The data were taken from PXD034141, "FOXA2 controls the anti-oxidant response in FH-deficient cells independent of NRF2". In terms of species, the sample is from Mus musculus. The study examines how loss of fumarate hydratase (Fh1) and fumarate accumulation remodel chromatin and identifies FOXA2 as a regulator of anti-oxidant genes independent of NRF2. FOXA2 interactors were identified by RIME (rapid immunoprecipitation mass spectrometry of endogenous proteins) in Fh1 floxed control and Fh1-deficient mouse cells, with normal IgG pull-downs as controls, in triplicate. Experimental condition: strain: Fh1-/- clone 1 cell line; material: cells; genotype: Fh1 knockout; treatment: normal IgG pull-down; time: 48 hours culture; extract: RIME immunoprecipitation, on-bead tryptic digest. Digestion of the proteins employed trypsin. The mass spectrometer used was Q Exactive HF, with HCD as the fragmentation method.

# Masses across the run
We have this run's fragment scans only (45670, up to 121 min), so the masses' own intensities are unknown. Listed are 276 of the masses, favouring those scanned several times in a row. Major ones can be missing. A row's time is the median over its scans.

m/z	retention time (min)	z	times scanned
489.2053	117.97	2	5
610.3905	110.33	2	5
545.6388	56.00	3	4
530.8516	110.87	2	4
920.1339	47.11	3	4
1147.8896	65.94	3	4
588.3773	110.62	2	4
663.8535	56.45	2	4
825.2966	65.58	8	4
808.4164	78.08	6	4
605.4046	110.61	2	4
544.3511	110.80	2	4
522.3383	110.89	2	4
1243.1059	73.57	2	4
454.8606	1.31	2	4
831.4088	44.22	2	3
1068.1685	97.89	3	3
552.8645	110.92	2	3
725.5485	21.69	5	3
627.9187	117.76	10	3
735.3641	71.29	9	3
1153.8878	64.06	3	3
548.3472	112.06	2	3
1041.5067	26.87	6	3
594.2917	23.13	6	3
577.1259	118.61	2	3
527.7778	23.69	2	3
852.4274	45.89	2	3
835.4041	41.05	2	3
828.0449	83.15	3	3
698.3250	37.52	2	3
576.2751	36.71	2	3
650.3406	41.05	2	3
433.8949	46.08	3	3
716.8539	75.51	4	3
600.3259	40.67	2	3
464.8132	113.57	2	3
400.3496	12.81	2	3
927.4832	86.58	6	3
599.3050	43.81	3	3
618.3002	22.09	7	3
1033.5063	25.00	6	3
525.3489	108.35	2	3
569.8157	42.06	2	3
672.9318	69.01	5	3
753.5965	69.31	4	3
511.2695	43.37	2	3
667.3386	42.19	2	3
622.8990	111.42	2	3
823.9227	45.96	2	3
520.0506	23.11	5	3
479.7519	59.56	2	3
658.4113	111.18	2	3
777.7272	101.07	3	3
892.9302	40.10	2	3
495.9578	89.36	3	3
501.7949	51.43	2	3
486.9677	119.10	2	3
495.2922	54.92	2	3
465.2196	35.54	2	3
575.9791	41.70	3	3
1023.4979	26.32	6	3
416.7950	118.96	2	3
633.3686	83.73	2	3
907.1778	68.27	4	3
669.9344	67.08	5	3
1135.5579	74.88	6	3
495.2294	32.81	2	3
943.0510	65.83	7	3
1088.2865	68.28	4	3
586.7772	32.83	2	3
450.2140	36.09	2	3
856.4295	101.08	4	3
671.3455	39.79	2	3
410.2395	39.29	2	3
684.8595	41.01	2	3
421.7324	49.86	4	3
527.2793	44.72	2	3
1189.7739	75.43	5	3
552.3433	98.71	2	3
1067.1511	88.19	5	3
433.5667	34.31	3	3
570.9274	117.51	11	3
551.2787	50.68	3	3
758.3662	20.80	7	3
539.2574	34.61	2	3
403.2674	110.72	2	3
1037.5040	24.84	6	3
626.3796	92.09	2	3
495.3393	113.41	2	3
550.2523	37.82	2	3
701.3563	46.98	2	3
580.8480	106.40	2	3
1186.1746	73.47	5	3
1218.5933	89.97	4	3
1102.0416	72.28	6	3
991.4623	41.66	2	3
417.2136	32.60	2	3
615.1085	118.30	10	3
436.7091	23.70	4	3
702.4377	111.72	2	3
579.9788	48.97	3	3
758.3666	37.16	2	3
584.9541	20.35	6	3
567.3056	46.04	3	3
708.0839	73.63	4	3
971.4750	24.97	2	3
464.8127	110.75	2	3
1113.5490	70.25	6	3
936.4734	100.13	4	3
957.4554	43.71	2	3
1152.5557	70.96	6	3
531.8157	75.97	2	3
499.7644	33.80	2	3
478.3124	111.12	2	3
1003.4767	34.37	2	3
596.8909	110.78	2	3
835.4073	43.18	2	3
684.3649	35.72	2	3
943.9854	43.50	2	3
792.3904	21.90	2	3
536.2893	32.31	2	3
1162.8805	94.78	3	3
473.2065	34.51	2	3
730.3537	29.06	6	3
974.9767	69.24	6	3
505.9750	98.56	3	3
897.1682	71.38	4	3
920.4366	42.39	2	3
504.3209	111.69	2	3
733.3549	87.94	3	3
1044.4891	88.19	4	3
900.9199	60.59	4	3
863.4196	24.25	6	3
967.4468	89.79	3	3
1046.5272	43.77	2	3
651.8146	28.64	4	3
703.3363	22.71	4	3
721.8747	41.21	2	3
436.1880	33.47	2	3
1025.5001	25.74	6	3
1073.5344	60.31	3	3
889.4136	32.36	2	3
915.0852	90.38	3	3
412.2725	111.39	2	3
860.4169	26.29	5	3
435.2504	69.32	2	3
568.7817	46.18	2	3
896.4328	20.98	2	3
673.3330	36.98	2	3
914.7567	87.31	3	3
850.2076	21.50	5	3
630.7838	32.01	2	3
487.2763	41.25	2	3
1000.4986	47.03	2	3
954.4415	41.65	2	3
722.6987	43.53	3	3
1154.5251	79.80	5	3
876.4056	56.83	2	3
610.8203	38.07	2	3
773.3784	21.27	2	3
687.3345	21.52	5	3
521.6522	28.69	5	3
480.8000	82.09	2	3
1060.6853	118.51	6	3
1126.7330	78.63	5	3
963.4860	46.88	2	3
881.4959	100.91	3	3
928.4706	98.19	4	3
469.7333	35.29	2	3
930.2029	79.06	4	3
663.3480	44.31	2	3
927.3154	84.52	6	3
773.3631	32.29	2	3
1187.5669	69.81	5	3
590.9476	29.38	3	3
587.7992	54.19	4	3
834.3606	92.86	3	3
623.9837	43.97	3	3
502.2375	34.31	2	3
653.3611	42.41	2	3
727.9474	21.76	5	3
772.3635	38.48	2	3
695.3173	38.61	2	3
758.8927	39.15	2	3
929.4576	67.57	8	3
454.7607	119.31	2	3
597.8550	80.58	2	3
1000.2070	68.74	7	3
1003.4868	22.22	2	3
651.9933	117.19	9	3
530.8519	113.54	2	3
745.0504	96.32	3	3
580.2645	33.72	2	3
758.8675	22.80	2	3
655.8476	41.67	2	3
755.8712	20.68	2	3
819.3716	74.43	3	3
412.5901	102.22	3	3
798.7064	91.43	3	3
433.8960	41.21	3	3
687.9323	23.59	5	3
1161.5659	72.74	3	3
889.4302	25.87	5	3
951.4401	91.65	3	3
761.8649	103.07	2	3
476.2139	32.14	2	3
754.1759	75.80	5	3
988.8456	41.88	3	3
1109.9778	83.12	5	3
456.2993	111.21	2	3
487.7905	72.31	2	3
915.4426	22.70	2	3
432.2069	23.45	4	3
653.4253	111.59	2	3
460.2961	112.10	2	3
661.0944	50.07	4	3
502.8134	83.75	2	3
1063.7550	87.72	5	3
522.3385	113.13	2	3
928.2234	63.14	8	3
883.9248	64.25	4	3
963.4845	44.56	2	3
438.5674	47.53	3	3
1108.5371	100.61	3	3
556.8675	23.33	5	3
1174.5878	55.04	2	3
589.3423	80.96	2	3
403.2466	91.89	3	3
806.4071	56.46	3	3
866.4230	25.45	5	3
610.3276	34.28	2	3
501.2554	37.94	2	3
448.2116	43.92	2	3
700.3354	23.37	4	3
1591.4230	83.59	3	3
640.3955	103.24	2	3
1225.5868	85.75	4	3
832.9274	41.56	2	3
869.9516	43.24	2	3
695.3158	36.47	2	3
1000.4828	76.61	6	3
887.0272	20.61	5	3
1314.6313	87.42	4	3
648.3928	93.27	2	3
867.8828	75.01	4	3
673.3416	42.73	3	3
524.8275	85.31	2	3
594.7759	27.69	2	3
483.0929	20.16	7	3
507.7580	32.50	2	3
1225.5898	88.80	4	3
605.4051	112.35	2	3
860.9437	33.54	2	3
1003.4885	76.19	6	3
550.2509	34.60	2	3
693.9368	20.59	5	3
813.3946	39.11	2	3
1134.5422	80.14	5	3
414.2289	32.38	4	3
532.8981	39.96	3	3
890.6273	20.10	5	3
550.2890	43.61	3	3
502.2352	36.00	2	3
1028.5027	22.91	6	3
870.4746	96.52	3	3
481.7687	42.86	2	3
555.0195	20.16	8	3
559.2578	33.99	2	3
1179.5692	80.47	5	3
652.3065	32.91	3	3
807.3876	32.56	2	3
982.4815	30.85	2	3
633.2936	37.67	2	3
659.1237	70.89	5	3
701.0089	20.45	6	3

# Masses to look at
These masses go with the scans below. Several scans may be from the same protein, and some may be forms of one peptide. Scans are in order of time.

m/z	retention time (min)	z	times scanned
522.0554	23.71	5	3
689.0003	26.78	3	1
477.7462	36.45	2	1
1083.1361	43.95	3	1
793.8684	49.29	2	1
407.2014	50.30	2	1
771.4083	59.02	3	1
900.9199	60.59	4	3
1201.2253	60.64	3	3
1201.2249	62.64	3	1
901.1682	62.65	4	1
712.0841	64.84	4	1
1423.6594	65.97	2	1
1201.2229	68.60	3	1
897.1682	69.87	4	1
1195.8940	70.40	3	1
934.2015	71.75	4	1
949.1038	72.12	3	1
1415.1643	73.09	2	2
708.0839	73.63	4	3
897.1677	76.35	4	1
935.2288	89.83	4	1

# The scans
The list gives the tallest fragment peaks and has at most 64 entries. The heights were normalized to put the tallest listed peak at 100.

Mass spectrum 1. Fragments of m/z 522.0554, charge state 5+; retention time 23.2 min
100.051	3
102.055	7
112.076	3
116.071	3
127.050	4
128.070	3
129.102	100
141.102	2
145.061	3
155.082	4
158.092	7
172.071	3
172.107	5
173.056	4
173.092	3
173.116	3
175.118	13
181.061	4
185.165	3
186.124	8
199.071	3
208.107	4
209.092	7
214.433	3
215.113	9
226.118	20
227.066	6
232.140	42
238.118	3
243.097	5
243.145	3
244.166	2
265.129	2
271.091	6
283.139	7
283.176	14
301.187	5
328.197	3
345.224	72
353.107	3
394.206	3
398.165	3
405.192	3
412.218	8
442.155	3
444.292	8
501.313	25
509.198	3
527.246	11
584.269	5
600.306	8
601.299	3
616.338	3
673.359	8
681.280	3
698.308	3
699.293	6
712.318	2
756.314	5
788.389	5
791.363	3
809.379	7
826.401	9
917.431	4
Ion assignments: no assignments
Likeliest peptide: unidentified

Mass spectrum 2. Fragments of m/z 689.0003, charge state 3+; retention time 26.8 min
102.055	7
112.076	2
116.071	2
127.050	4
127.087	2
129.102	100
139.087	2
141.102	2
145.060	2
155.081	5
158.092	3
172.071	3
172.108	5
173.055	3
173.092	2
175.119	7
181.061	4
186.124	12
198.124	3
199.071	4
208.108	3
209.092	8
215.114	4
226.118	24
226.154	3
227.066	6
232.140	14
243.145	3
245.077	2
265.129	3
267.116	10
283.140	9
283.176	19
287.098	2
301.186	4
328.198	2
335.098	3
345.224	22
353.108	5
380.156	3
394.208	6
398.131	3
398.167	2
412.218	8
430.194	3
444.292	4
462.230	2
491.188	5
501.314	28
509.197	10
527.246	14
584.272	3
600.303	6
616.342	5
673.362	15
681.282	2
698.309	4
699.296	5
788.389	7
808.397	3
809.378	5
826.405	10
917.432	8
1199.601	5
Ion assignments: no assignments
Likeliest peptide: no confident match

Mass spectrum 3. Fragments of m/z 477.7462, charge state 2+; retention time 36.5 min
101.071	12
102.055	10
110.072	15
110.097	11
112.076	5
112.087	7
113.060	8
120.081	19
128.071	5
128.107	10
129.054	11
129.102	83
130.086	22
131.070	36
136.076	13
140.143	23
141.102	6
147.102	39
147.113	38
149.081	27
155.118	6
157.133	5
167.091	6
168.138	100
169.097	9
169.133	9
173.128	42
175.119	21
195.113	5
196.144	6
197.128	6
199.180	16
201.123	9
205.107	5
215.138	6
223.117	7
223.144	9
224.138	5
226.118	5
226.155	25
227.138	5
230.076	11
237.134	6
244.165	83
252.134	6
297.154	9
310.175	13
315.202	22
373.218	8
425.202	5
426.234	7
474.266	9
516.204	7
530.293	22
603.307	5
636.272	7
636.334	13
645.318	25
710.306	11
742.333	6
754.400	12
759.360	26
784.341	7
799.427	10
Ion assignments:
  129.102 y1-H2O
  130.086 y1-NH3
  136.076 imm(Y)
  147.113 y1
  226.118 b2-H2O
  297.154 b3-H2O
  310.175 y2
  425.202 y3
  426.234 b4-NH3
  530.293 b5
  645.318 b6
Likeliest peptide: KDAKSN(deam)YK, 0.35

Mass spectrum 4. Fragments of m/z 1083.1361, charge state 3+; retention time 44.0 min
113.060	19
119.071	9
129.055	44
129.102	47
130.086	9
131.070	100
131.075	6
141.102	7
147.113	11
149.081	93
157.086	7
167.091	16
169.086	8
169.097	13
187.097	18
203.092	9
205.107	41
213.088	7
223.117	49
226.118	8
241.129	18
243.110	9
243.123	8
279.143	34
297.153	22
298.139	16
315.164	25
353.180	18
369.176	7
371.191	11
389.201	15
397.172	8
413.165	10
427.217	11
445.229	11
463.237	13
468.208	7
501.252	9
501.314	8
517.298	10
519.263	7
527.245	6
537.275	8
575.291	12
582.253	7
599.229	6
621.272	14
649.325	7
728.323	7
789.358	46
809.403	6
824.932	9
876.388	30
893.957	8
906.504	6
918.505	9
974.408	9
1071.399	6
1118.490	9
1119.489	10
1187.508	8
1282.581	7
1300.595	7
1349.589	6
Ion assignments:
  129.102 y1-H2O
  130.086 y1-NH3
  147.113 y1
  397.172 b4-NH3
  468.208 b5-NH3
  582.253 b6-H2O
  621.272 y5
  728.323 b7
  789.358 y7
  876.388 y8
  974.408 y18++
  1119.489 y10
  1187.508 b11
  1282.581 b12-H2O
  1300.595 b12
  1349.589 y12
Likeliest peptide: QADVADQQTTELPAEN(deam)GETEN(deam)QSPASEEEK, 0.50 or QADVADQQTTELPAEN(deam)GETENQ(deam)SPASEEEK, 0.15 or QADVADQQTTELPAEN(deam)GETENQSPASEEEK at M+1, 0.10 or QADVADQQTTELPAENGETEN(deam)QSPASEEEK at M+1, 0.05

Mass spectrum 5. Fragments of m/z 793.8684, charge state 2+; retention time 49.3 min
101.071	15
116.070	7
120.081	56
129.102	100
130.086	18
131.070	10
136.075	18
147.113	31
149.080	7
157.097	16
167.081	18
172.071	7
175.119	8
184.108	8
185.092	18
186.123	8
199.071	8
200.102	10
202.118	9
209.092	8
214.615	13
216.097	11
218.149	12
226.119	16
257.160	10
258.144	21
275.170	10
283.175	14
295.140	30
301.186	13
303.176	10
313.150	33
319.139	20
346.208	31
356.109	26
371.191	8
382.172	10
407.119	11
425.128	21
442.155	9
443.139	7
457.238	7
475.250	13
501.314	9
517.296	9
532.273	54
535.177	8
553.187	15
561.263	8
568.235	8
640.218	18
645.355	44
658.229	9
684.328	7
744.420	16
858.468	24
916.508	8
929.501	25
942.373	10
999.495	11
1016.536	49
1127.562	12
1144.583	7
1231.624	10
Ion assignments:
  101.071 imm(Q)
  129.102 y1-H2O
  130.086 y1-NH3
  147.113 y1
  157.097 int(PS-CO)
  167.081 int(PS-H2O)
  185.092 int(PS)
  200.102 int(AQ)
  216.097 int(SQ)
  257.160 y2-H2O
  258.144 y2-NH3
  275.170 y2
  295.140 int(PSQ-H2O)
  313.150 int(PSQ)
  346.208 y3
  356.109 b3
  371.191 int(LGEA)
  425.128 b4-H2O
  443.139 b4
  457.238 y4-H2O
  475.250 y4
  532.273 y5
  553.187 b5-H2O
  640.218 b6-H2O
  645.355 y6
  658.229 b6
  744.420 y7
  858.468 y8
  929.501 y9
  942.373 b9
  1016.536 y10
  1127.562 y11-NH3
  1144.583 y11
  1231.624 y12
Likeliest peptide: (fo)-DDPSQSANVLGEAQK, 0.90

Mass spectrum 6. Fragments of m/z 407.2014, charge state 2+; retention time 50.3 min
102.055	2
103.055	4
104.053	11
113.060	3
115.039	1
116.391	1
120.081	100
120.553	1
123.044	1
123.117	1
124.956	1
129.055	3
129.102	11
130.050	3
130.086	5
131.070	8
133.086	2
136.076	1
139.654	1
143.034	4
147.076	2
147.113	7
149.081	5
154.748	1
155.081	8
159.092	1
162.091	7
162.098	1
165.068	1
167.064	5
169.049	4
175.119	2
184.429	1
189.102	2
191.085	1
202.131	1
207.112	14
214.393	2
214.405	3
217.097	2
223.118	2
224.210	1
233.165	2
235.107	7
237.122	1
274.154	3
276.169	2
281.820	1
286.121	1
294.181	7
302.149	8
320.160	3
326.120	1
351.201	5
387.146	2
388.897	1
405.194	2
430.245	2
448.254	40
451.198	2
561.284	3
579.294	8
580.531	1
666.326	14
Ion assignments:
  104.053 imm(M)
  120.081 imm(F)
  129.102 y1-H2O
  130.086 y1-NH3
  147.113 y1
  155.081 int(PG)
  207.112 a2
  217.097 b2-H2O
  235.107 b2
  276.169 y2-H2O
  286.121 int(MPG)
  294.181 y2
  302.149 int(PGF)
  351.201 y3
  430.245 y4-H2O
  448.254 y4
  579.294 y5
  666.326 y6
Likeliest peptide: FSMPGFK, 0.99

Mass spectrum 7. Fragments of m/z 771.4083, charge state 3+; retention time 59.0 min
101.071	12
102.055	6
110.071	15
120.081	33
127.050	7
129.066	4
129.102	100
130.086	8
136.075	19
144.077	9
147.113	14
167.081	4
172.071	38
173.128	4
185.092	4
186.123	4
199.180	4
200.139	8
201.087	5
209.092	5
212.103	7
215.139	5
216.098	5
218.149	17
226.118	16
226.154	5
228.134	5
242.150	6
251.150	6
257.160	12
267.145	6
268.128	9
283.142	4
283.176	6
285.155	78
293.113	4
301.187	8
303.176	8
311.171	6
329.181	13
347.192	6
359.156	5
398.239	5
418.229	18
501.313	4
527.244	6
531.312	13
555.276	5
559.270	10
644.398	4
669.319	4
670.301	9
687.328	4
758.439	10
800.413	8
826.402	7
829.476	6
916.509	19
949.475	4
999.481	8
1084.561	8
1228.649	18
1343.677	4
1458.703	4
Ion assignments:
  101.071 imm(Q)
  102.055 imm(E)
  129.102 y1-H2O
  130.086 y1-NH3
  144.077 a2
  147.113 y1
  167.081 int(PS-H2O)
  172.071 b2
  185.092 int(PS)
  200.139 y2-H2O
  201.087 int(AE)
  216.098 int(QS)
  218.149 y2
  228.134 int(NL)
  242.150 int(IQ)
  257.160 a3
  267.145 b3-H2O
  268.128 b3-NH3
  285.155 b3
  329.181 y3-H2O
  347.192 y3
  359.156 int(KDD)
  398.239 b4
  418.229 y4
  531.312 y5
  644.398 y6
  758.439 y7
  826.402 b16-NH3++
  829.476 y8
  916.509 y9
  949.475 y18-NH3++
  1084.561 b10
  1228.649 y12
  1343.677 y13
  1458.703 y14
Likeliest peptide: NGLIQSLKDDPSQSANLLAEAK, 0.75

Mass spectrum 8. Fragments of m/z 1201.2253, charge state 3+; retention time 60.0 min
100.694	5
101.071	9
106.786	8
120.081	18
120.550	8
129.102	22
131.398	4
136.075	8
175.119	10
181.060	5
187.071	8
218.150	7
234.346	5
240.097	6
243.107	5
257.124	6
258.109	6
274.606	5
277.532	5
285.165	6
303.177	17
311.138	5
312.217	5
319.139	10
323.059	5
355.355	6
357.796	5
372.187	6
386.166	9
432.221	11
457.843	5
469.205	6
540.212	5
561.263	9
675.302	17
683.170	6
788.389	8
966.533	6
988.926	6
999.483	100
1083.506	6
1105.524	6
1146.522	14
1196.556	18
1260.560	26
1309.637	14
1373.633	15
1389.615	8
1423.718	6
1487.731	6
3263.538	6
Ion assignments:
  101.071 imm(Q)
  120.081 imm(F)
  136.075 imm(Y)
  175.119 y1
  187.071 b2
  240.097 b3-H2O
  257.124 int(QQ)
  258.109 b3
  285.165 y2-H2O
  303.177 y2
  311.138 int(FY)
  372.187 int(Q(deam)NK)
  386.166 b4
  432.221 y3
  469.205 int(SAFY)
  561.263 y4
  675.302 y5
  788.389 y6
  999.483 y8
  1146.522 y9
  1196.556 y10-CH4SO
  1260.560 y10
  1373.633 y11
Likeliest peptide: ADAQQ(deam)NKFNKDQQSAFYEILNM(ox)PNLNEEQR at M+1, 0.45 or ADAQQN(deam)KFNKDQQ(deam)SAFYEILNM(ox)PNLNEEQR, 0.10 or ADAQQNKFN(deam)KDQQ(deam)SAFYEILNM(ox)PNLNEEQR, 0.05 or ADAQQN(deam)KFN(deam)KDQQSAFYEILNM(ox)PNLNEEQR, 0.05

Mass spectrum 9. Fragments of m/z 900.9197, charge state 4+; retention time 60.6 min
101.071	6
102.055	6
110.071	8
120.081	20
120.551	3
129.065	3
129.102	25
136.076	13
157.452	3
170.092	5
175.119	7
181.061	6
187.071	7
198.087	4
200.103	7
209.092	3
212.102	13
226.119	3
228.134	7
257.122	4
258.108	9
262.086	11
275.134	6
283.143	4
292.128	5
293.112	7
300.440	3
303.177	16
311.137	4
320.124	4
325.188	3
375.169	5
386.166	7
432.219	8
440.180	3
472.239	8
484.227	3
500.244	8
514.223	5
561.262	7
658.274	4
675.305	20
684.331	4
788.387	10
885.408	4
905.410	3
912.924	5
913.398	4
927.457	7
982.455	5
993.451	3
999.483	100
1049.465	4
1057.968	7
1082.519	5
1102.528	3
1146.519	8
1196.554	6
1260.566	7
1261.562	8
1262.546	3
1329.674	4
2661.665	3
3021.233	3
Ion assignments:
  101.071 imm(Q)
  102.055 imm(E)
  120.081 imm(F)
  136.076 imm(Y)
  175.119 y1
  187.071 b2
  200.103 int(AQ)
  212.102 int(PN)
  228.134 int(LN)
  257.122 int(QQ)
  258.108 b3
  262.086 int(NM(ox))
  283.143 int(FY-CO)
  293.112 int(YE)
  303.177 y2
  311.137 int(FY)
  325.188 int(PNL)
  375.169 int(LNM(ox))
  386.166 b4
  432.219 y3
  440.180 int(FYE)
  500.244 y8++
  514.223 b5
  561.262 y4
  658.274 y5-NH3
  675.305 y5
  788.387 y6
  885.408 y7-NH3
  982.455 y8-NH3
  993.451 b17++
  999.483 y8
  1049.465 b18-NH3++
  1057.968 b18++
  1082.519 y9-CH4SO
  1146.519 y9
  1260.566 y10
  1261.562 y10 M+1
Likeliest peptide: ADAQQN(deam)KFNKDQQSAFYEILNM(ox)PNLNEEQR, 0.45 or ADAQQNKFN(deam)KDQQSAFYEILNM(ox)PNLNEEQR, 0.30 or ADAQQNKFNKDQQ(deam)SAFYEILNM(ox)PNLNEEQR, 0.05 or ADAQQNKFNKDQ(deam)QSAFYEILNM(ox)PNLNEEQR, 0.05
Localization is not certain.

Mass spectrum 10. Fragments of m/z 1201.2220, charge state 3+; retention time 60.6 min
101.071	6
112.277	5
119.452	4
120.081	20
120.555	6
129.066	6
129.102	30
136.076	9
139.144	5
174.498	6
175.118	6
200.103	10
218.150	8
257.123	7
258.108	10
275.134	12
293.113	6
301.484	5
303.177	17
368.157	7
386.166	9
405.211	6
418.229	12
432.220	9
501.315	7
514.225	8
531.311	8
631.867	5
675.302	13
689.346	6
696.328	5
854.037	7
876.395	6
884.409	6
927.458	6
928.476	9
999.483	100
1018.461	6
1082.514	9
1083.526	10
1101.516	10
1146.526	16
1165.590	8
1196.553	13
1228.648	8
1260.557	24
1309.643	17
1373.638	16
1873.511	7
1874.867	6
Ion assignments:
  101.071 imm(Q)
  120.081 imm(F)
  136.076 imm(Y)
  175.118 y1
  200.103 int(AQ)
  257.123 int(QQ)
  258.108 b3
  293.113 int(YE)
  303.177 y2
  368.157 b4-H2O
  386.166 b4
  432.220 y3
  514.225 b5
  675.302 y5
  999.483 y8
  1018.461 b9
  1082.514 y9-CH4SO
  1083.526 y9-CH4SO M+1
  1146.526 y9
  1260.557 y10
  1309.643 y11-CH4SO
  1373.638 y11
Likeliest peptide: ADAQQNKFN(deam)KDQQ(deam)SAFYEILNM(ox)PNLNEEQR, 0.25 or ADAQQNKFN(deam)KDQ(deam)QSAFYEILNM(ox)PNLNEEQR, 0.25 or ADAQQN(deam)KFNKDQQ(deam)SAFYEILNM(ox)PNLNEEQR, 0.15 or ADAQQN(deam)KFNKDQ(deam)QSAFYEILNM(ox)PNLNEEQR, 0.15
Localization is not certain.

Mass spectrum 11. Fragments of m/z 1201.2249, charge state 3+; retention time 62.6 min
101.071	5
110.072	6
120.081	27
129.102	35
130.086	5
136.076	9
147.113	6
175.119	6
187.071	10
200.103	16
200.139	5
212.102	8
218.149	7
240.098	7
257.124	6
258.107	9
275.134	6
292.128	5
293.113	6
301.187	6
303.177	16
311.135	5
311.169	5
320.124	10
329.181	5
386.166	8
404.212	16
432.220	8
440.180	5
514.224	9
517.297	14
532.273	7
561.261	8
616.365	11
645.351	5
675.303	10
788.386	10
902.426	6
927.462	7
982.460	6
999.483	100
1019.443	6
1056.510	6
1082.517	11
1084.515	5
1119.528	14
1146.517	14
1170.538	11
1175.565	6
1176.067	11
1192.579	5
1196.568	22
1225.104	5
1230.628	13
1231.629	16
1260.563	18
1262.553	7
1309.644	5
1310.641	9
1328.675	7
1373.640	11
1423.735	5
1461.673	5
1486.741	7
Ion assignments:
  101.071 imm(Q)
  120.081 imm(F)
  136.076 imm(Y)
  175.119 y1
  187.071 b2
  200.103 int(AQ)
  212.102 int(PN)
  240.098 b3-H2O
  257.124 int(QQ)
  258.107 b3
  293.113 int(YE)
  303.177 y2
  386.166 b4
  432.220 y3
  440.180 int(FYE)
  514.224 b5
  561.261 y4
  675.303 y5
  788.386 y6
  902.426 y7
  982.460 y8-NH3
  999.483 y8
  1019.443 b9
  1082.517 y9-CH4SO
  1146.517 y9
  1170.538 y19++
  1196.568 y10-CH4SO
  1260.563 y10
  1262.553 b11
  1309.644 y11-CH4SO
  1373.640 y11
  1486.741 y12
Likeliest peptide: ADAQQN(deam)KFN(deam)KDQQSAFYEILNM(ox)PNLNEEQR, 0.70 or ADAQQN(deam)KFNKDQQSAFYEILNM(ox)PNLNEEQR at M+1, 0.05 or ADAQQNKFN(deam)KDQQSAFYEILNM(ox)PNLNEEQR at M+1, 0.05
The extra dalton could be deamidation or an isotope peak.

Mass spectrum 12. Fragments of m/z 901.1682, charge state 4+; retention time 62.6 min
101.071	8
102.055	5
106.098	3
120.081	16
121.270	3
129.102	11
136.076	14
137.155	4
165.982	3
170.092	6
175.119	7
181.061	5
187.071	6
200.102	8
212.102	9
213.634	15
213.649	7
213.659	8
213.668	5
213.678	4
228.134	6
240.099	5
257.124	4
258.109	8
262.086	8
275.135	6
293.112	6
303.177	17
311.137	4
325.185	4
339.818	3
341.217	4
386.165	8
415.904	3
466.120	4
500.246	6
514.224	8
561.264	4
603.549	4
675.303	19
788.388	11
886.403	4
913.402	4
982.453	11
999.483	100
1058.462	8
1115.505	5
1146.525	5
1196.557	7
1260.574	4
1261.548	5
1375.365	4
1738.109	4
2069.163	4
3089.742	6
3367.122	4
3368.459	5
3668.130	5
Ion assignments:
  101.071 imm(Q)
  102.055 imm(E)
  120.081 imm(F)
  136.076 imm(Y)
  175.119 y1
  187.071 b2
  200.102 int(AQ)
  212.102 int(PN)
  228.134 int(LN)
  240.099 b3-H2O
  257.124 int(QQ)
  258.109 b3
  262.086 int(NM(ox))
  293.112 int(YE)
  303.177 y2
  311.137 int(FY)
  325.185 int(PNL)
  341.217 int(ILN)
  386.165 b4
  500.246 y8++
  514.224 b5
  561.264 y4
  675.303 y5
  788.388 y6
  886.403 b8-H2O
  982.453 y8-NH3
  999.483 y8
  1058.462 b18++
  1115.505 y27+++
  1146.525 y9
  1196.557 y10-CH4SO
  1260.574 y10
Likeliest peptide: ADAQQN(deam)KFN(deam)KDQQSAFYEILNM(ox)PNLNEEQR, 0.20 or ADAQQN(deam)KFNKDQQ(deam)SAFYEILNM(ox)PNLNEEQR, 0.15 or ADAQQNKFNKDQQSAFYEILN(deam)M(ox)PNLNEEQR at M+1, 0.10 or ADAQQN(deam)KFNKDQ(deam)QSAFYEILNM(ox)PNLNEEQR, 0.10

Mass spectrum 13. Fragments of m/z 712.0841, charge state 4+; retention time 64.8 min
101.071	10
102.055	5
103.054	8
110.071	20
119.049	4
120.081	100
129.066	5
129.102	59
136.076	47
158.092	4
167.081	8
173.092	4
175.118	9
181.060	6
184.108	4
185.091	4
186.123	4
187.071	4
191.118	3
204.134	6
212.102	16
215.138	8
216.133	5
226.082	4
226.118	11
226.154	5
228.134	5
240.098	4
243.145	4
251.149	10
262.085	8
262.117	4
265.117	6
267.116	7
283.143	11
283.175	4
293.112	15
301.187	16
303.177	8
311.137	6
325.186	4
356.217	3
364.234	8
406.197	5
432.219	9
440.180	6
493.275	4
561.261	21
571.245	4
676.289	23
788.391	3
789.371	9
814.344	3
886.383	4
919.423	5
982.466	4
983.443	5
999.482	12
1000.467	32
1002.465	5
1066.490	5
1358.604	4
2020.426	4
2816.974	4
Ion assignments:
  101.071 imm(Q)
  102.055 imm(E)
  120.081 imm(F)
  136.076 imm(Y)
  158.092 y1-NH3
  175.118 y1
  184.108 int(PN-CO)
  212.102 int(PN)
  228.134 int(LN)
  243.145 int(NK)
  262.085 int(NM(ox))
  262.117 b2
  265.117 int(YE-CO)
  283.143 int(FY-CO)
  293.112 int(YE)
  303.177 y2
  311.137 int(FY)
  325.186 int(PNL)
  356.217 int(EIL)
  406.197 int(YEI)
  432.219 y3
  440.180 int(FYE)
  561.261 y4
  676.289 y5
  789.371 y6
  886.383 y7-NH3
  919.423 b8
  982.466 y8-H2O
  983.443 y8-NH3
  1000.467 y8
  1066.490 b9
  1358.604 b11
Likeliest peptide: FNKDQQSAFYEILNM(ox)PNLN(deam)EEQR, 0.99

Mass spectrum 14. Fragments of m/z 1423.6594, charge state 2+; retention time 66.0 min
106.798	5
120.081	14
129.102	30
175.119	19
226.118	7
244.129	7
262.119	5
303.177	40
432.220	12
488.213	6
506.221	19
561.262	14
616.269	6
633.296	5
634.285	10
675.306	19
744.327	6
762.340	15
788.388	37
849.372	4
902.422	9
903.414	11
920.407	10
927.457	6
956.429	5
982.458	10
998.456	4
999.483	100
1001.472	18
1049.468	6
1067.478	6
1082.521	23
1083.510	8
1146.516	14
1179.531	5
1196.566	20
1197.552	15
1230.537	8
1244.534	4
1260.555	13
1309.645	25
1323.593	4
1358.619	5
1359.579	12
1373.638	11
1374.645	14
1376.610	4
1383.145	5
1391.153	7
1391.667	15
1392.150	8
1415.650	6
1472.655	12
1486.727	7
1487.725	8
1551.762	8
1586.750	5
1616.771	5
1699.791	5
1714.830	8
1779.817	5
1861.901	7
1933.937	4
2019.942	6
Ion assignments:
  120.081 imm(F)
  175.119 y1
  244.129 int(KD)
  262.119 b2
  303.177 y2
  432.220 y3
  488.213 b4-NH3
  561.262 y4
  616.269 b5-H2O
  634.285 b5
  675.306 y5
  744.327 b6-H2O
  762.340 b6
  788.388 y6
  849.372 b7
  902.422 y7
  920.407 b8
  982.458 y8-NH3
  999.483 y8
  1049.468 b9-H2O
  1067.478 b9
  1082.521 y9-CH4SO
  1146.516 y9
  1196.566 y10-CH4SO
  1230.537 b10
  1260.555 y10
  1309.645 y11-CH4SO
  1359.579 b11
  1373.638 y11
  1374.645 y11 M+1
  1391.153 parent-CH4SO++
  1472.655 b12
  1486.727 y12
  1487.725 y12 M+1
  1551.762 y13-CH4SO
  1699.791 b14
  1714.830 y14-CH4SO
  1861.901 y15-CH4SO
Likeliest peptide: FNKDQ(deam)QSAFYEILNM(ox)PNLNEEQR at M+1, 0.70 or FN(deam)KDQQSAFYEILN(deam)M(ox)PNLNEEQR, 0.15

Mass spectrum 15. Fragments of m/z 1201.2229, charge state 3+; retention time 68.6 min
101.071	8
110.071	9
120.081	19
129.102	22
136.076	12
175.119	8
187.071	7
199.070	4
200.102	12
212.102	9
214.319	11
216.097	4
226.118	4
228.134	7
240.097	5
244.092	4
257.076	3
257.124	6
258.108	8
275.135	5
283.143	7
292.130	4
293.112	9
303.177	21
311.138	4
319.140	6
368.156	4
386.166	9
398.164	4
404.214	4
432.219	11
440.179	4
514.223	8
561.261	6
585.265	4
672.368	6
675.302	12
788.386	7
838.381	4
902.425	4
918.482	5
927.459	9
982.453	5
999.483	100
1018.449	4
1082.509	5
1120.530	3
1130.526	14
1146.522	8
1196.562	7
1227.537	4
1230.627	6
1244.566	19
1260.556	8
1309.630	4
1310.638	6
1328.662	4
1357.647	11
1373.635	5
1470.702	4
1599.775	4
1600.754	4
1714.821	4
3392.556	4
Ion assignments:
  101.071 imm(Q)
  120.081 imm(F)
  136.076 imm(Y)
  175.119 y1
  187.071 b2
  200.102 int(AQ)
  212.102 int(PN)
  216.097 int(QS)
  228.134 int(LN)
  240.097 b3-H2O
  244.092 int(QN(deam))
  257.124 int(QQ)
  258.108 b3
  283.143 int(FY-CO)
  293.112 int(YE)
  303.177 y2
  311.138 int(FY)
  368.156 b4-H2O
  386.166 b4
  432.219 y3
  440.179 int(FYE)
  514.223 b5
  561.261 y4
  675.302 y5
  788.386 y6
  838.381 b15++
  902.425 y7
  982.453 y8-NH3
  999.483 y8
  1018.449 b9
  1146.522 y9
  1196.562 y10-CH4SO
  1244.566 b11-NH3
  1260.556 y10
  1373.635 y11
Likeliest peptide: ADAQQN(deam)KFNKDQQSAFYEILNM(ox)PNLNEEQR at M+1, 0.80

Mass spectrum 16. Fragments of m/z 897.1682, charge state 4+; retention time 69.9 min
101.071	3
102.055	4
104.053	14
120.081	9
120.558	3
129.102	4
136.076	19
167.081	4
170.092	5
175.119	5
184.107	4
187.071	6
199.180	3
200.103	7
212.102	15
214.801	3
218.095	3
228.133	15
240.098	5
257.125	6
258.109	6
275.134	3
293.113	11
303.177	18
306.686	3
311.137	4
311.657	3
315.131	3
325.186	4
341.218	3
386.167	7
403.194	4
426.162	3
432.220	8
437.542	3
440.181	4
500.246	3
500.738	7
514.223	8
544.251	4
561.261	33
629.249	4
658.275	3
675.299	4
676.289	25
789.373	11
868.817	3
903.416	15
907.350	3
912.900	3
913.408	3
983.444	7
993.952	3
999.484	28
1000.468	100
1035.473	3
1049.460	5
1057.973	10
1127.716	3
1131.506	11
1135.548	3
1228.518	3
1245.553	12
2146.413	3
Against scan 13, the neutral mass is about 740.34 Da heavier. Recurring here: scan 13's y1, y2, y3, y4, y5, y6 and y8.
Ion assignments:
  101.071 imm(Q)
  102.055 imm(E)
  104.053 imm(M)
  120.081 imm(F)
  136.076 imm(Y)
  175.119 y1
  184.107 int(PN-CO)
  187.071 b2
  200.103 int(AQ)
  212.102 int(PN)
  228.133 int(LN)
  240.098 b3-H2O
  257.125 int(QQ)
  258.109 b3
  293.113 int(YE)
  303.177 y2
  311.137 int(FY)
  315.131 int(DAQ)
  325.186 int(PNL)
  341.218 int(ILN)
  386.167 b4
  432.220 y3
  440.181 int(FYE)
  500.246 int(QQN(deam)K)
  500.738 y8++
  514.223 b5
  561.261 y4
  629.249 b6
  658.275 y5-H2O
  676.289 y5
  789.373 y6
  903.416 y7
  983.444 y8-NH3
  1000.468 y8
  1049.460 b18-NH3++
  1057.973 b18++
  1131.506 y9
  1228.518 y10-NH3
  1245.553 y10
Likeliest peptide: ADAQQN(deam)KFNKDQQSAFYEILNMPNLN(deam)EEQR, 0.70 or ADAQQNKFN(deam)KDQQSAFYEILNMPNLN(deam)EEQR, 0.10
Localization is not certain.

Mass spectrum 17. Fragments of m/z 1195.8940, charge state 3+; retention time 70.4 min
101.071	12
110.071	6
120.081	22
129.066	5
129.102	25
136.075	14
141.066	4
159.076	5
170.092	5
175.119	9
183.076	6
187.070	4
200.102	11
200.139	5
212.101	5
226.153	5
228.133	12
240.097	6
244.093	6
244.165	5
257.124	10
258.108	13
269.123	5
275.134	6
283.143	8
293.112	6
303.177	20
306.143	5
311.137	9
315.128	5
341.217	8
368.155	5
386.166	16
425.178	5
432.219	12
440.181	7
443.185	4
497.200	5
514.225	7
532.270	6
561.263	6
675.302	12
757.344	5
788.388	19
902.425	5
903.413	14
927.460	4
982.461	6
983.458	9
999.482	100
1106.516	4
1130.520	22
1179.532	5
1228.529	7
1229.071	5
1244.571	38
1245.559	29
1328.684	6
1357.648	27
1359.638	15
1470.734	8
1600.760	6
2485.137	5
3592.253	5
Ion assignments:
  101.071 imm(Q)
  120.081 imm(F)
  136.075 imm(Y)
  159.076 a2
  175.119 y1
  187.070 b2
  200.102 int(AQ)
  200.139 int(LN-CO)
  212.101 int(PN)
  228.133 int(LN)
  240.097 b3-H2O
  244.093 int(DQ)
  257.124 int(QQ)
  258.108 b3
  283.143 int(FY-CO)
  293.112 int(YE)
  303.177 y2
  306.143 int(SAF)
  311.137 int(FY)
  315.128 int(DAQ)
  341.217 int(ILN)
  368.155 b4-H2O
  386.166 b4
  432.219 y3
  440.181 int(FYE)
  443.185 int(DAQQ)
  497.200 b5-NH3
  514.225 b5
  561.263 y4
  675.302 y5
  788.388 y6
  902.425 y7
  903.413 b16-NH3++
  982.461 y8-NH3
  983.458 y8-NH3 M+1
  999.482 y8
  1130.520 y9
  1244.571 y10
  1357.648 y11
  1470.734 y12
Likeliest peptide: ADAQQNKFN(deam)KDQQSAFYEILNMPNLNEEQR at M+1, 0.20 or ADAQQN(deam)KFN(deam)KDQQSAFYEILNMPNLNEEQR, 0.20 or ADAQQN(deam)KFNKDQQ(deam)SAFYEILNMPNLNEEQR, 0.10 or ADAQQN(deam)KFNKDQ(deam)QSAFYEILNMPNLNEEQR, 0.10

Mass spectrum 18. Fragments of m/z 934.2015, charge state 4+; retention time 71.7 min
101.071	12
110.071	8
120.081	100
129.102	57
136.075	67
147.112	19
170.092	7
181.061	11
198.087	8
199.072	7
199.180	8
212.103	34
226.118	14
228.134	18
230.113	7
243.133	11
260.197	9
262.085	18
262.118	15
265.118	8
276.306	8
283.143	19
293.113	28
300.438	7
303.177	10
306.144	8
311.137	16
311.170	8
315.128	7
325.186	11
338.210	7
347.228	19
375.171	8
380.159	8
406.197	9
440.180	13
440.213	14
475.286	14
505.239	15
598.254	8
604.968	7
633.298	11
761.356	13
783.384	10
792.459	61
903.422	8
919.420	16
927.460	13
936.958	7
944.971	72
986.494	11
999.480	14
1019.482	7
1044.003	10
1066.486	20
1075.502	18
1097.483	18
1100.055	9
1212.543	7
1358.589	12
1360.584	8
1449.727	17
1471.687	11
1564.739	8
Relative to scan 13, the neutral mass is about 888.47 Da heavier. Recurring here: that scan's b2, b8, b9 and b11. Moved by the same mass: that scan's y4 to 1449.727 (y12 here).
Ion assignments:
  101.071 imm(Q)
  120.081 imm(F)
  129.102 y1-H2O
  136.075 imm(Y)
  147.112 y1
  212.103 int(PN)
  228.134 int(LN)
  243.133 int(EI)
  260.197 y2
  262.085 int(NM(ox))
  262.118 b2
  265.118 int(YE-CO)
  283.143 int(FY-CO)
  293.113 int(YE)
  306.144 int(SAF)
  311.137 int(FY)
  325.186 int(PNL)
  347.228 y3
  375.171 int(LNM(ox))
  406.197 int(YEI)
  440.180 int(FYE)
  440.213 int(PNLN(deam))
  475.286 y4
  505.239 b4
  633.298 b5
  761.356 b6
  792.459 y7
  919.420 b8
  944.971 y16++
  1066.486 b9
  1075.502 y18++
  1358.589 b11
  1449.727 y12
  1471.687 b12
Likeliest peptide: FNKDQQSAFYEILNM(ox)PNLN(deam)EEQRN(deam)GFIQSLK, 0.80 or FNKDQQSAFYEILNM(ox)PN(deam)LNEEQRN(deam)GFIQSLK, 0.15
Localization is not certain.

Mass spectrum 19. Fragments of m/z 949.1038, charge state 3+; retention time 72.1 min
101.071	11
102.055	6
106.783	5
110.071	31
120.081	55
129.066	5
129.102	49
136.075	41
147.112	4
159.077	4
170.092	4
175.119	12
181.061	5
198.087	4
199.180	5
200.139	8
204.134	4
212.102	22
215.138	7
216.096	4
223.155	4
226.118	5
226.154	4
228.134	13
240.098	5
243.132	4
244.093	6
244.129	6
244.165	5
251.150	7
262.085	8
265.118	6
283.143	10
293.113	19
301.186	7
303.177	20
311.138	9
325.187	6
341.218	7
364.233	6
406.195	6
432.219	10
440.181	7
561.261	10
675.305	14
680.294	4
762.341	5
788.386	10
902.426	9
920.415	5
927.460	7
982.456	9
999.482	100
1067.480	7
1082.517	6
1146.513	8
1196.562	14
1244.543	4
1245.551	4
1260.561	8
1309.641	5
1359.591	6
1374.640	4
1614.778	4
The same neutral mass as scan 13, at another charge, but 7 min later. A modification may sit on another residue here, which would move the fragments between the two sites. Shared peaks include scan 13's y1, y2, y3 and y4.
Ion assignments:
  101.071 imm(Q)
  102.055 imm(E)
  120.081 imm(F)
  136.075 imm(Y)
  159.077 int(SA)
  175.119 y1
  198.087 int(QS-H2O)
  200.139 int(LN-CO)
  212.102 int(PN)
  215.138 int(EI-CO)
  216.096 int(QS)
  228.134 int(LN)
  243.132 int(EI)
  244.093 int(DQ)
  244.129 int(N(deam)K)
  262.085 int(NM(ox))
  265.118 int(YE-CO)
  283.143 int(FY-CO)
  293.113 int(YE)
  303.177 y2
  311.138 int(FY)
  325.187 int(PNL)
  341.218 int(ILN)
  406.195 int(YEI)
  432.219 y3
  440.181 int(FYE)
  561.261 y4
  675.305 y5
  680.294 b11++
  762.341 b6
  788.386 y6
  902.426 y7
  920.415 b8
  982.456 y8-NH3
  999.482 y8
  1067.480 b9
  1082.517 y9-CH4SO
  1146.513 y9
  1196.562 y10-CH4SO
  1260.561 y10
  1309.641 y11-CH4SO
  1359.591 b11
Likeliest peptide: FN(deam)KDQQSAFYEILNM(ox)PNLNEEQR, 0.60 or FNKDQQ(deam)SAFYEILNM(ox)PNLNEEQR, 0.20 or FNKDQ(deam)QSAFYEILNM(ox)PNLNEEQR, 0.20
Localization is not certain.

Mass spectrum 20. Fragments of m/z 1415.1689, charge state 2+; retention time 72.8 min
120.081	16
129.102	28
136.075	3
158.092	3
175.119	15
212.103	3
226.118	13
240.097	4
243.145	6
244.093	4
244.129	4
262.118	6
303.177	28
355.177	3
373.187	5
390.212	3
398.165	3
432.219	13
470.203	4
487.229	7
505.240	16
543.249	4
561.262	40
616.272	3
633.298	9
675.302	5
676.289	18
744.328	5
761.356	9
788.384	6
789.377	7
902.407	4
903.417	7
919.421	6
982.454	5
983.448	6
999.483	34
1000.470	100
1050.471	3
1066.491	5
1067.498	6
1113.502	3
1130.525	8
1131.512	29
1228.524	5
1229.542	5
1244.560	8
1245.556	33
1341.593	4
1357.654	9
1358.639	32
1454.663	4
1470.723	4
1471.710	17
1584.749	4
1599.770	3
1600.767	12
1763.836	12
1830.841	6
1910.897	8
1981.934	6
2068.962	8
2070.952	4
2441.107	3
Compared with scan 13, the neutral mass is about 15.98 Da lighter. Shared peaks include that scan's b9, y1, y2, y3, y4, y5, y6 and y8.
Ion assignments:
  120.081 imm(F)
  136.075 imm(Y)
  158.092 y1-NH3
  175.119 y1
  212.103 int(PN)
  243.145 int(NK)
  244.093 int(DQ)
  244.129 int(KD)
  262.118 b2
  303.177 y2
  373.187 b3-NH3
  390.212 b3
  432.219 y3
  487.229 b4-H2O
  505.240 b4
  543.249 y4-H2O
  561.262 y4
  616.272 b5-NH3
  633.298 b5
  676.289 y5
  744.328 b6-NH3
  761.356 b6
  789.377 y6
  902.407 b8-NH3
  903.417 y7
  919.421 b8
  982.454 y8-H2O
  983.448 y8-NH3
  1000.470 y8
  1066.491 b9
  1067.498 b9 M+1
  1113.502 y9-H2O
  1131.512 y9
  1228.524 y10-NH3
  1229.542 b10
  1245.556 y10
  1358.639 y11
  1454.663 b12-NH3
  1584.749 b13
  1600.767 y13
  1763.836 y14
  1910.897 y15
  1981.934 y16
  2068.962 y17
Likeliest peptide: FNKDQQSAFYEILNMPNLN(deam)EEQR, 0.98

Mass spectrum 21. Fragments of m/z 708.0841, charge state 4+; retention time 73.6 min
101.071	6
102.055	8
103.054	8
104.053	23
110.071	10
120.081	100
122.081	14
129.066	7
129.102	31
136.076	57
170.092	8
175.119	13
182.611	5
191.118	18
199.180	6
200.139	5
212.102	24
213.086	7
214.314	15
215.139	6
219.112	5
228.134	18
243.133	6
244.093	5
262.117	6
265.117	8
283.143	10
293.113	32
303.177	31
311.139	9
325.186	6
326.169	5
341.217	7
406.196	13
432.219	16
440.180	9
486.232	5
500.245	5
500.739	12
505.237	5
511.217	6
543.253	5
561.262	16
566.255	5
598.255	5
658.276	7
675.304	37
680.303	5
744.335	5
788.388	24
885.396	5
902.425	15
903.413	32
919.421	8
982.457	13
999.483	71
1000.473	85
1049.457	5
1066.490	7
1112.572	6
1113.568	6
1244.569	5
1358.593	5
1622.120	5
Ion assignments:
  101.071 imm(Q)
  102.055 imm(E)
  104.053 imm(M)
  120.081 imm(F)
  136.076 imm(Y)
  175.119 y1
  191.118 int(AF-CO)
  200.139 int(LN-CO)
  212.102 int(PN)
  215.139 int(EI-CO)
  219.112 int(AF)
  228.134 int(LN)
  243.133 int(EI)
  244.093 int(DQ)
  262.117 b2
  265.117 int(YE-CO)
  283.143 int(FY-CO)
  293.113 int(YE)
  303.177 y2
  311.139 int(FY)
  325.186 int(PNL)
  341.217 int(ILN)
  406.196 int(YEI)
  432.219 y3
  440.180 int(FYE)
  486.232 int(NKDQ)
  500.245 y8++
  505.237 b4
  511.217 int(AFYE)
  543.253 y4-H2O
  561.262 y4
  658.276 y5-NH3
  675.304 y5
  744.335 b6-NH3
  788.388 y6
  885.396 y7-NH3
  902.425 y7
  919.421 b8
  982.457 y8-NH3
  999.483 y8
  1049.457 b9-NH3
  1066.490 b9
  1244.569 y10
  1358.593 b11
Likeliest peptide: FNKDQQSAFYEILNMPNLNEEQR at M+1, 0.65 or FNKDQQSAFYEILN(deam)MPNLNEEQR, 0.10 or FNKDQQSAFYEILNMPN(deam)LNEEQR, 0.05

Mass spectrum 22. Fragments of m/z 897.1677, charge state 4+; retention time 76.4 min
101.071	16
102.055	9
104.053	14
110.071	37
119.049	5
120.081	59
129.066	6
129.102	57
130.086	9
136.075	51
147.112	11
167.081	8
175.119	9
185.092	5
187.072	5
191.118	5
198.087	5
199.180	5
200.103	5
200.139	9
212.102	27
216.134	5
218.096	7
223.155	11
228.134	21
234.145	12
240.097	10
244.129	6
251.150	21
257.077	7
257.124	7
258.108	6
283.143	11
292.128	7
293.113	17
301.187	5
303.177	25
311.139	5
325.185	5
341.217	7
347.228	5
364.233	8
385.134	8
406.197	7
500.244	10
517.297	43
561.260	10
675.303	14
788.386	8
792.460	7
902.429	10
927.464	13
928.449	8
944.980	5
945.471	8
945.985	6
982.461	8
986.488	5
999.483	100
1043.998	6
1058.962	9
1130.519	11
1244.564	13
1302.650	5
Ion assignments:
  101.071 imm(Q)
  102.055 imm(E)
  104.053 imm(M)
  120.081 imm(F)
  136.075 imm(Y)
  175.119 y1
  187.072 b2
  200.103 int(AQ)
  200.139 int(LN-CO)
  212.102 int(PN)
  216.134 int(N(deam)K-CO)
  228.134 int(LN)
  240.097 b3-H2O
  244.129 int(N(deam)K)
  257.124 int(QQ)
  258.108 b3
  283.143 int(FY-CO)
  293.113 int(YE)
  303.177 y2
  311.139 int(FY)
  325.185 int(PNL)
  341.217 int(ILN)
  406.197 int(YEI)
  500.244 y8++
  561.260 y4
  675.303 y5
  788.386 y6
  902.429 y7
  982.461 y8-NH3
  999.483 y8
  1130.519 y9
  1244.564 y10
Likeliest peptide: ADAQQN(deam)KFNKDQQSAFYEILNMPNLNEEQR at M+1, 0.10 or ADAQQN(deam)KFN(deam)KDQQSAFYEILNMPNLNEEQR, 0.10 or ADAQQN(deam)KFNKDQQ(deam)SAFYEILNMPNLNEEQR, 0.05 or ADAQQN(deam)KFNKDQ(deam)QSAFYEILNMPNLNEEQR, 0.05

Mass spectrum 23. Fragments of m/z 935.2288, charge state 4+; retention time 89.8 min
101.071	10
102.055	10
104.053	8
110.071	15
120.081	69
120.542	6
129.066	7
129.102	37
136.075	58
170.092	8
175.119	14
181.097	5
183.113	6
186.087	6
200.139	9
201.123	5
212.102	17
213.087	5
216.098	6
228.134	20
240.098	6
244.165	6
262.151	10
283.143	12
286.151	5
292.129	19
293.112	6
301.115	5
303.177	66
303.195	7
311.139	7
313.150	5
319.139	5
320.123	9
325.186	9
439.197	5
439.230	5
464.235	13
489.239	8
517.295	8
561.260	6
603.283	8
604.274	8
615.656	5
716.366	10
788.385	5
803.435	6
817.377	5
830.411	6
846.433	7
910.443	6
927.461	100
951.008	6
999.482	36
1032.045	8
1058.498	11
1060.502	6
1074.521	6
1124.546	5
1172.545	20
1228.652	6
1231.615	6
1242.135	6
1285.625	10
Ion assignments: no assignments
Likeliest peptide: none found

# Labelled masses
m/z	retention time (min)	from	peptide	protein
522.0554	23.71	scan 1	unknown	-
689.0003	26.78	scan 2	unknown	-
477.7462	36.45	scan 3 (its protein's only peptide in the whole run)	KDAKSN(deam)YK (only a guess)	Smap, if the peptide is right (rests on one peptide)
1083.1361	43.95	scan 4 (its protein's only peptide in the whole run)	QADVADQQTTELPAEN(deam)GETEN(deam)QSPASEEEK (modification uncertain)	Hmgn1 (rests on one peptide)
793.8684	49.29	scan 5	(fo)-DDPSQSANVLGEAQK	spa of Staphylococcus aureus, a contaminant
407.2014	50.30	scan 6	FSMPGFK	Ahnak
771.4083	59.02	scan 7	NGLIQSLKDDPSQSANLLAEAK (uncertain)	-
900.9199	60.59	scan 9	ADAQQN(deam)KFNKDQQSAFYEILNM(ox)PNLNEEQR (site uncertain)	spa of Staphylococcus aureus, a contaminant
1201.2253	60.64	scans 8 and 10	ADAQQ(deam)NKFNKDQQSAFYEILNM(ox)PNLNEEQR at M+1 (only a guess)	spa of Staphylococcus aureus, a contaminant, if the peptide is right
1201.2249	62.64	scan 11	ADAQQN(deam)KFN(deam)KDQQSAFYEILNM(ox)PNLNEEQR (uncertain)	spa of Staphylococcus aureus, a contaminant
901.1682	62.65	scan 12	ADAQQN(deam)KFN(deam)KDQQSAFYEILNM(ox)PNLNEEQR (only a guess)	spa of Staphylococcus aureus, a contaminant, if the peptide is right
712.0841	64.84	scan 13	FNKDQQSAFYEILNM(ox)PNLN(deam)EEQR	spa of Staphylococcus aureus, a contaminant
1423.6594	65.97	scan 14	FNKDQ(deam)QSAFYEILNM(ox)PNLNEEQR at M+1 (modification uncertain)	spa of Staphylococcus aureus, a contaminant
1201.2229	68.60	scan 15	ADAQQN(deam)KFNKDQQSAFYEILNM(ox)PNLNEEQR at M+1 (uncertain)	spa of Staphylococcus aureus, a contaminant, if the peptide is right
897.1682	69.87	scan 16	ADAQQN(deam)KFNKDQQSAFYEILNMPNLN(deam)EEQR (uncertain)	spa of Staphylococcus aureus, a contaminant, if the peptide is right
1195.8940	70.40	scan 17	ADAQQNKFN(deam)KDQQSAFYEILNMPNLNEEQR at M+1 (only a guess)	spa of Staphylococcus aureus, a contaminant, if the peptide is right
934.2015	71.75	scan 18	FNKDQQSAFYEILNM(ox)PNLN(deam)EEQRN(deam)GFIQSLK (site uncertain)	spa of Staphylococcus aureus, a contaminant
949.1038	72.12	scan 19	FN(deam)KDQQSAFYEILNM(ox)PNLNEEQR (site uncertain)	spa of Staphylococcus aureus, a contaminant
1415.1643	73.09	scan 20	FNKDQQSAFYEILNMPNLN(deam)EEQR	spa of Staphylococcus aureus, a contaminant
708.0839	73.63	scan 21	FNKDQQSAFYEILNMPNLNEEQR at M+1 (modification uncertain)	spa of Staphylococcus aureus, a contaminant
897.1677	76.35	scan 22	ADAQQN(deam)KFNKDQQSAFYEILNMPNLNEEQR at M+1 (only a guess)	spa of Staphylococcus aureus, a contaminant, if the peptide is right
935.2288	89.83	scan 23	unknown	-

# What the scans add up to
- Scans 5, 9, 11, 13, 14, 18, 19, 20 and 21: 4 peptides of Immunoglobulin G-binding protein A (spa, P38507, Staphylococcus aureus), a common contaminant. These scans cover residues 70-84 and 93-130 of its 508 residues. Scans 8, 10, 12, 15, 16, 17 and 22 may belong here too.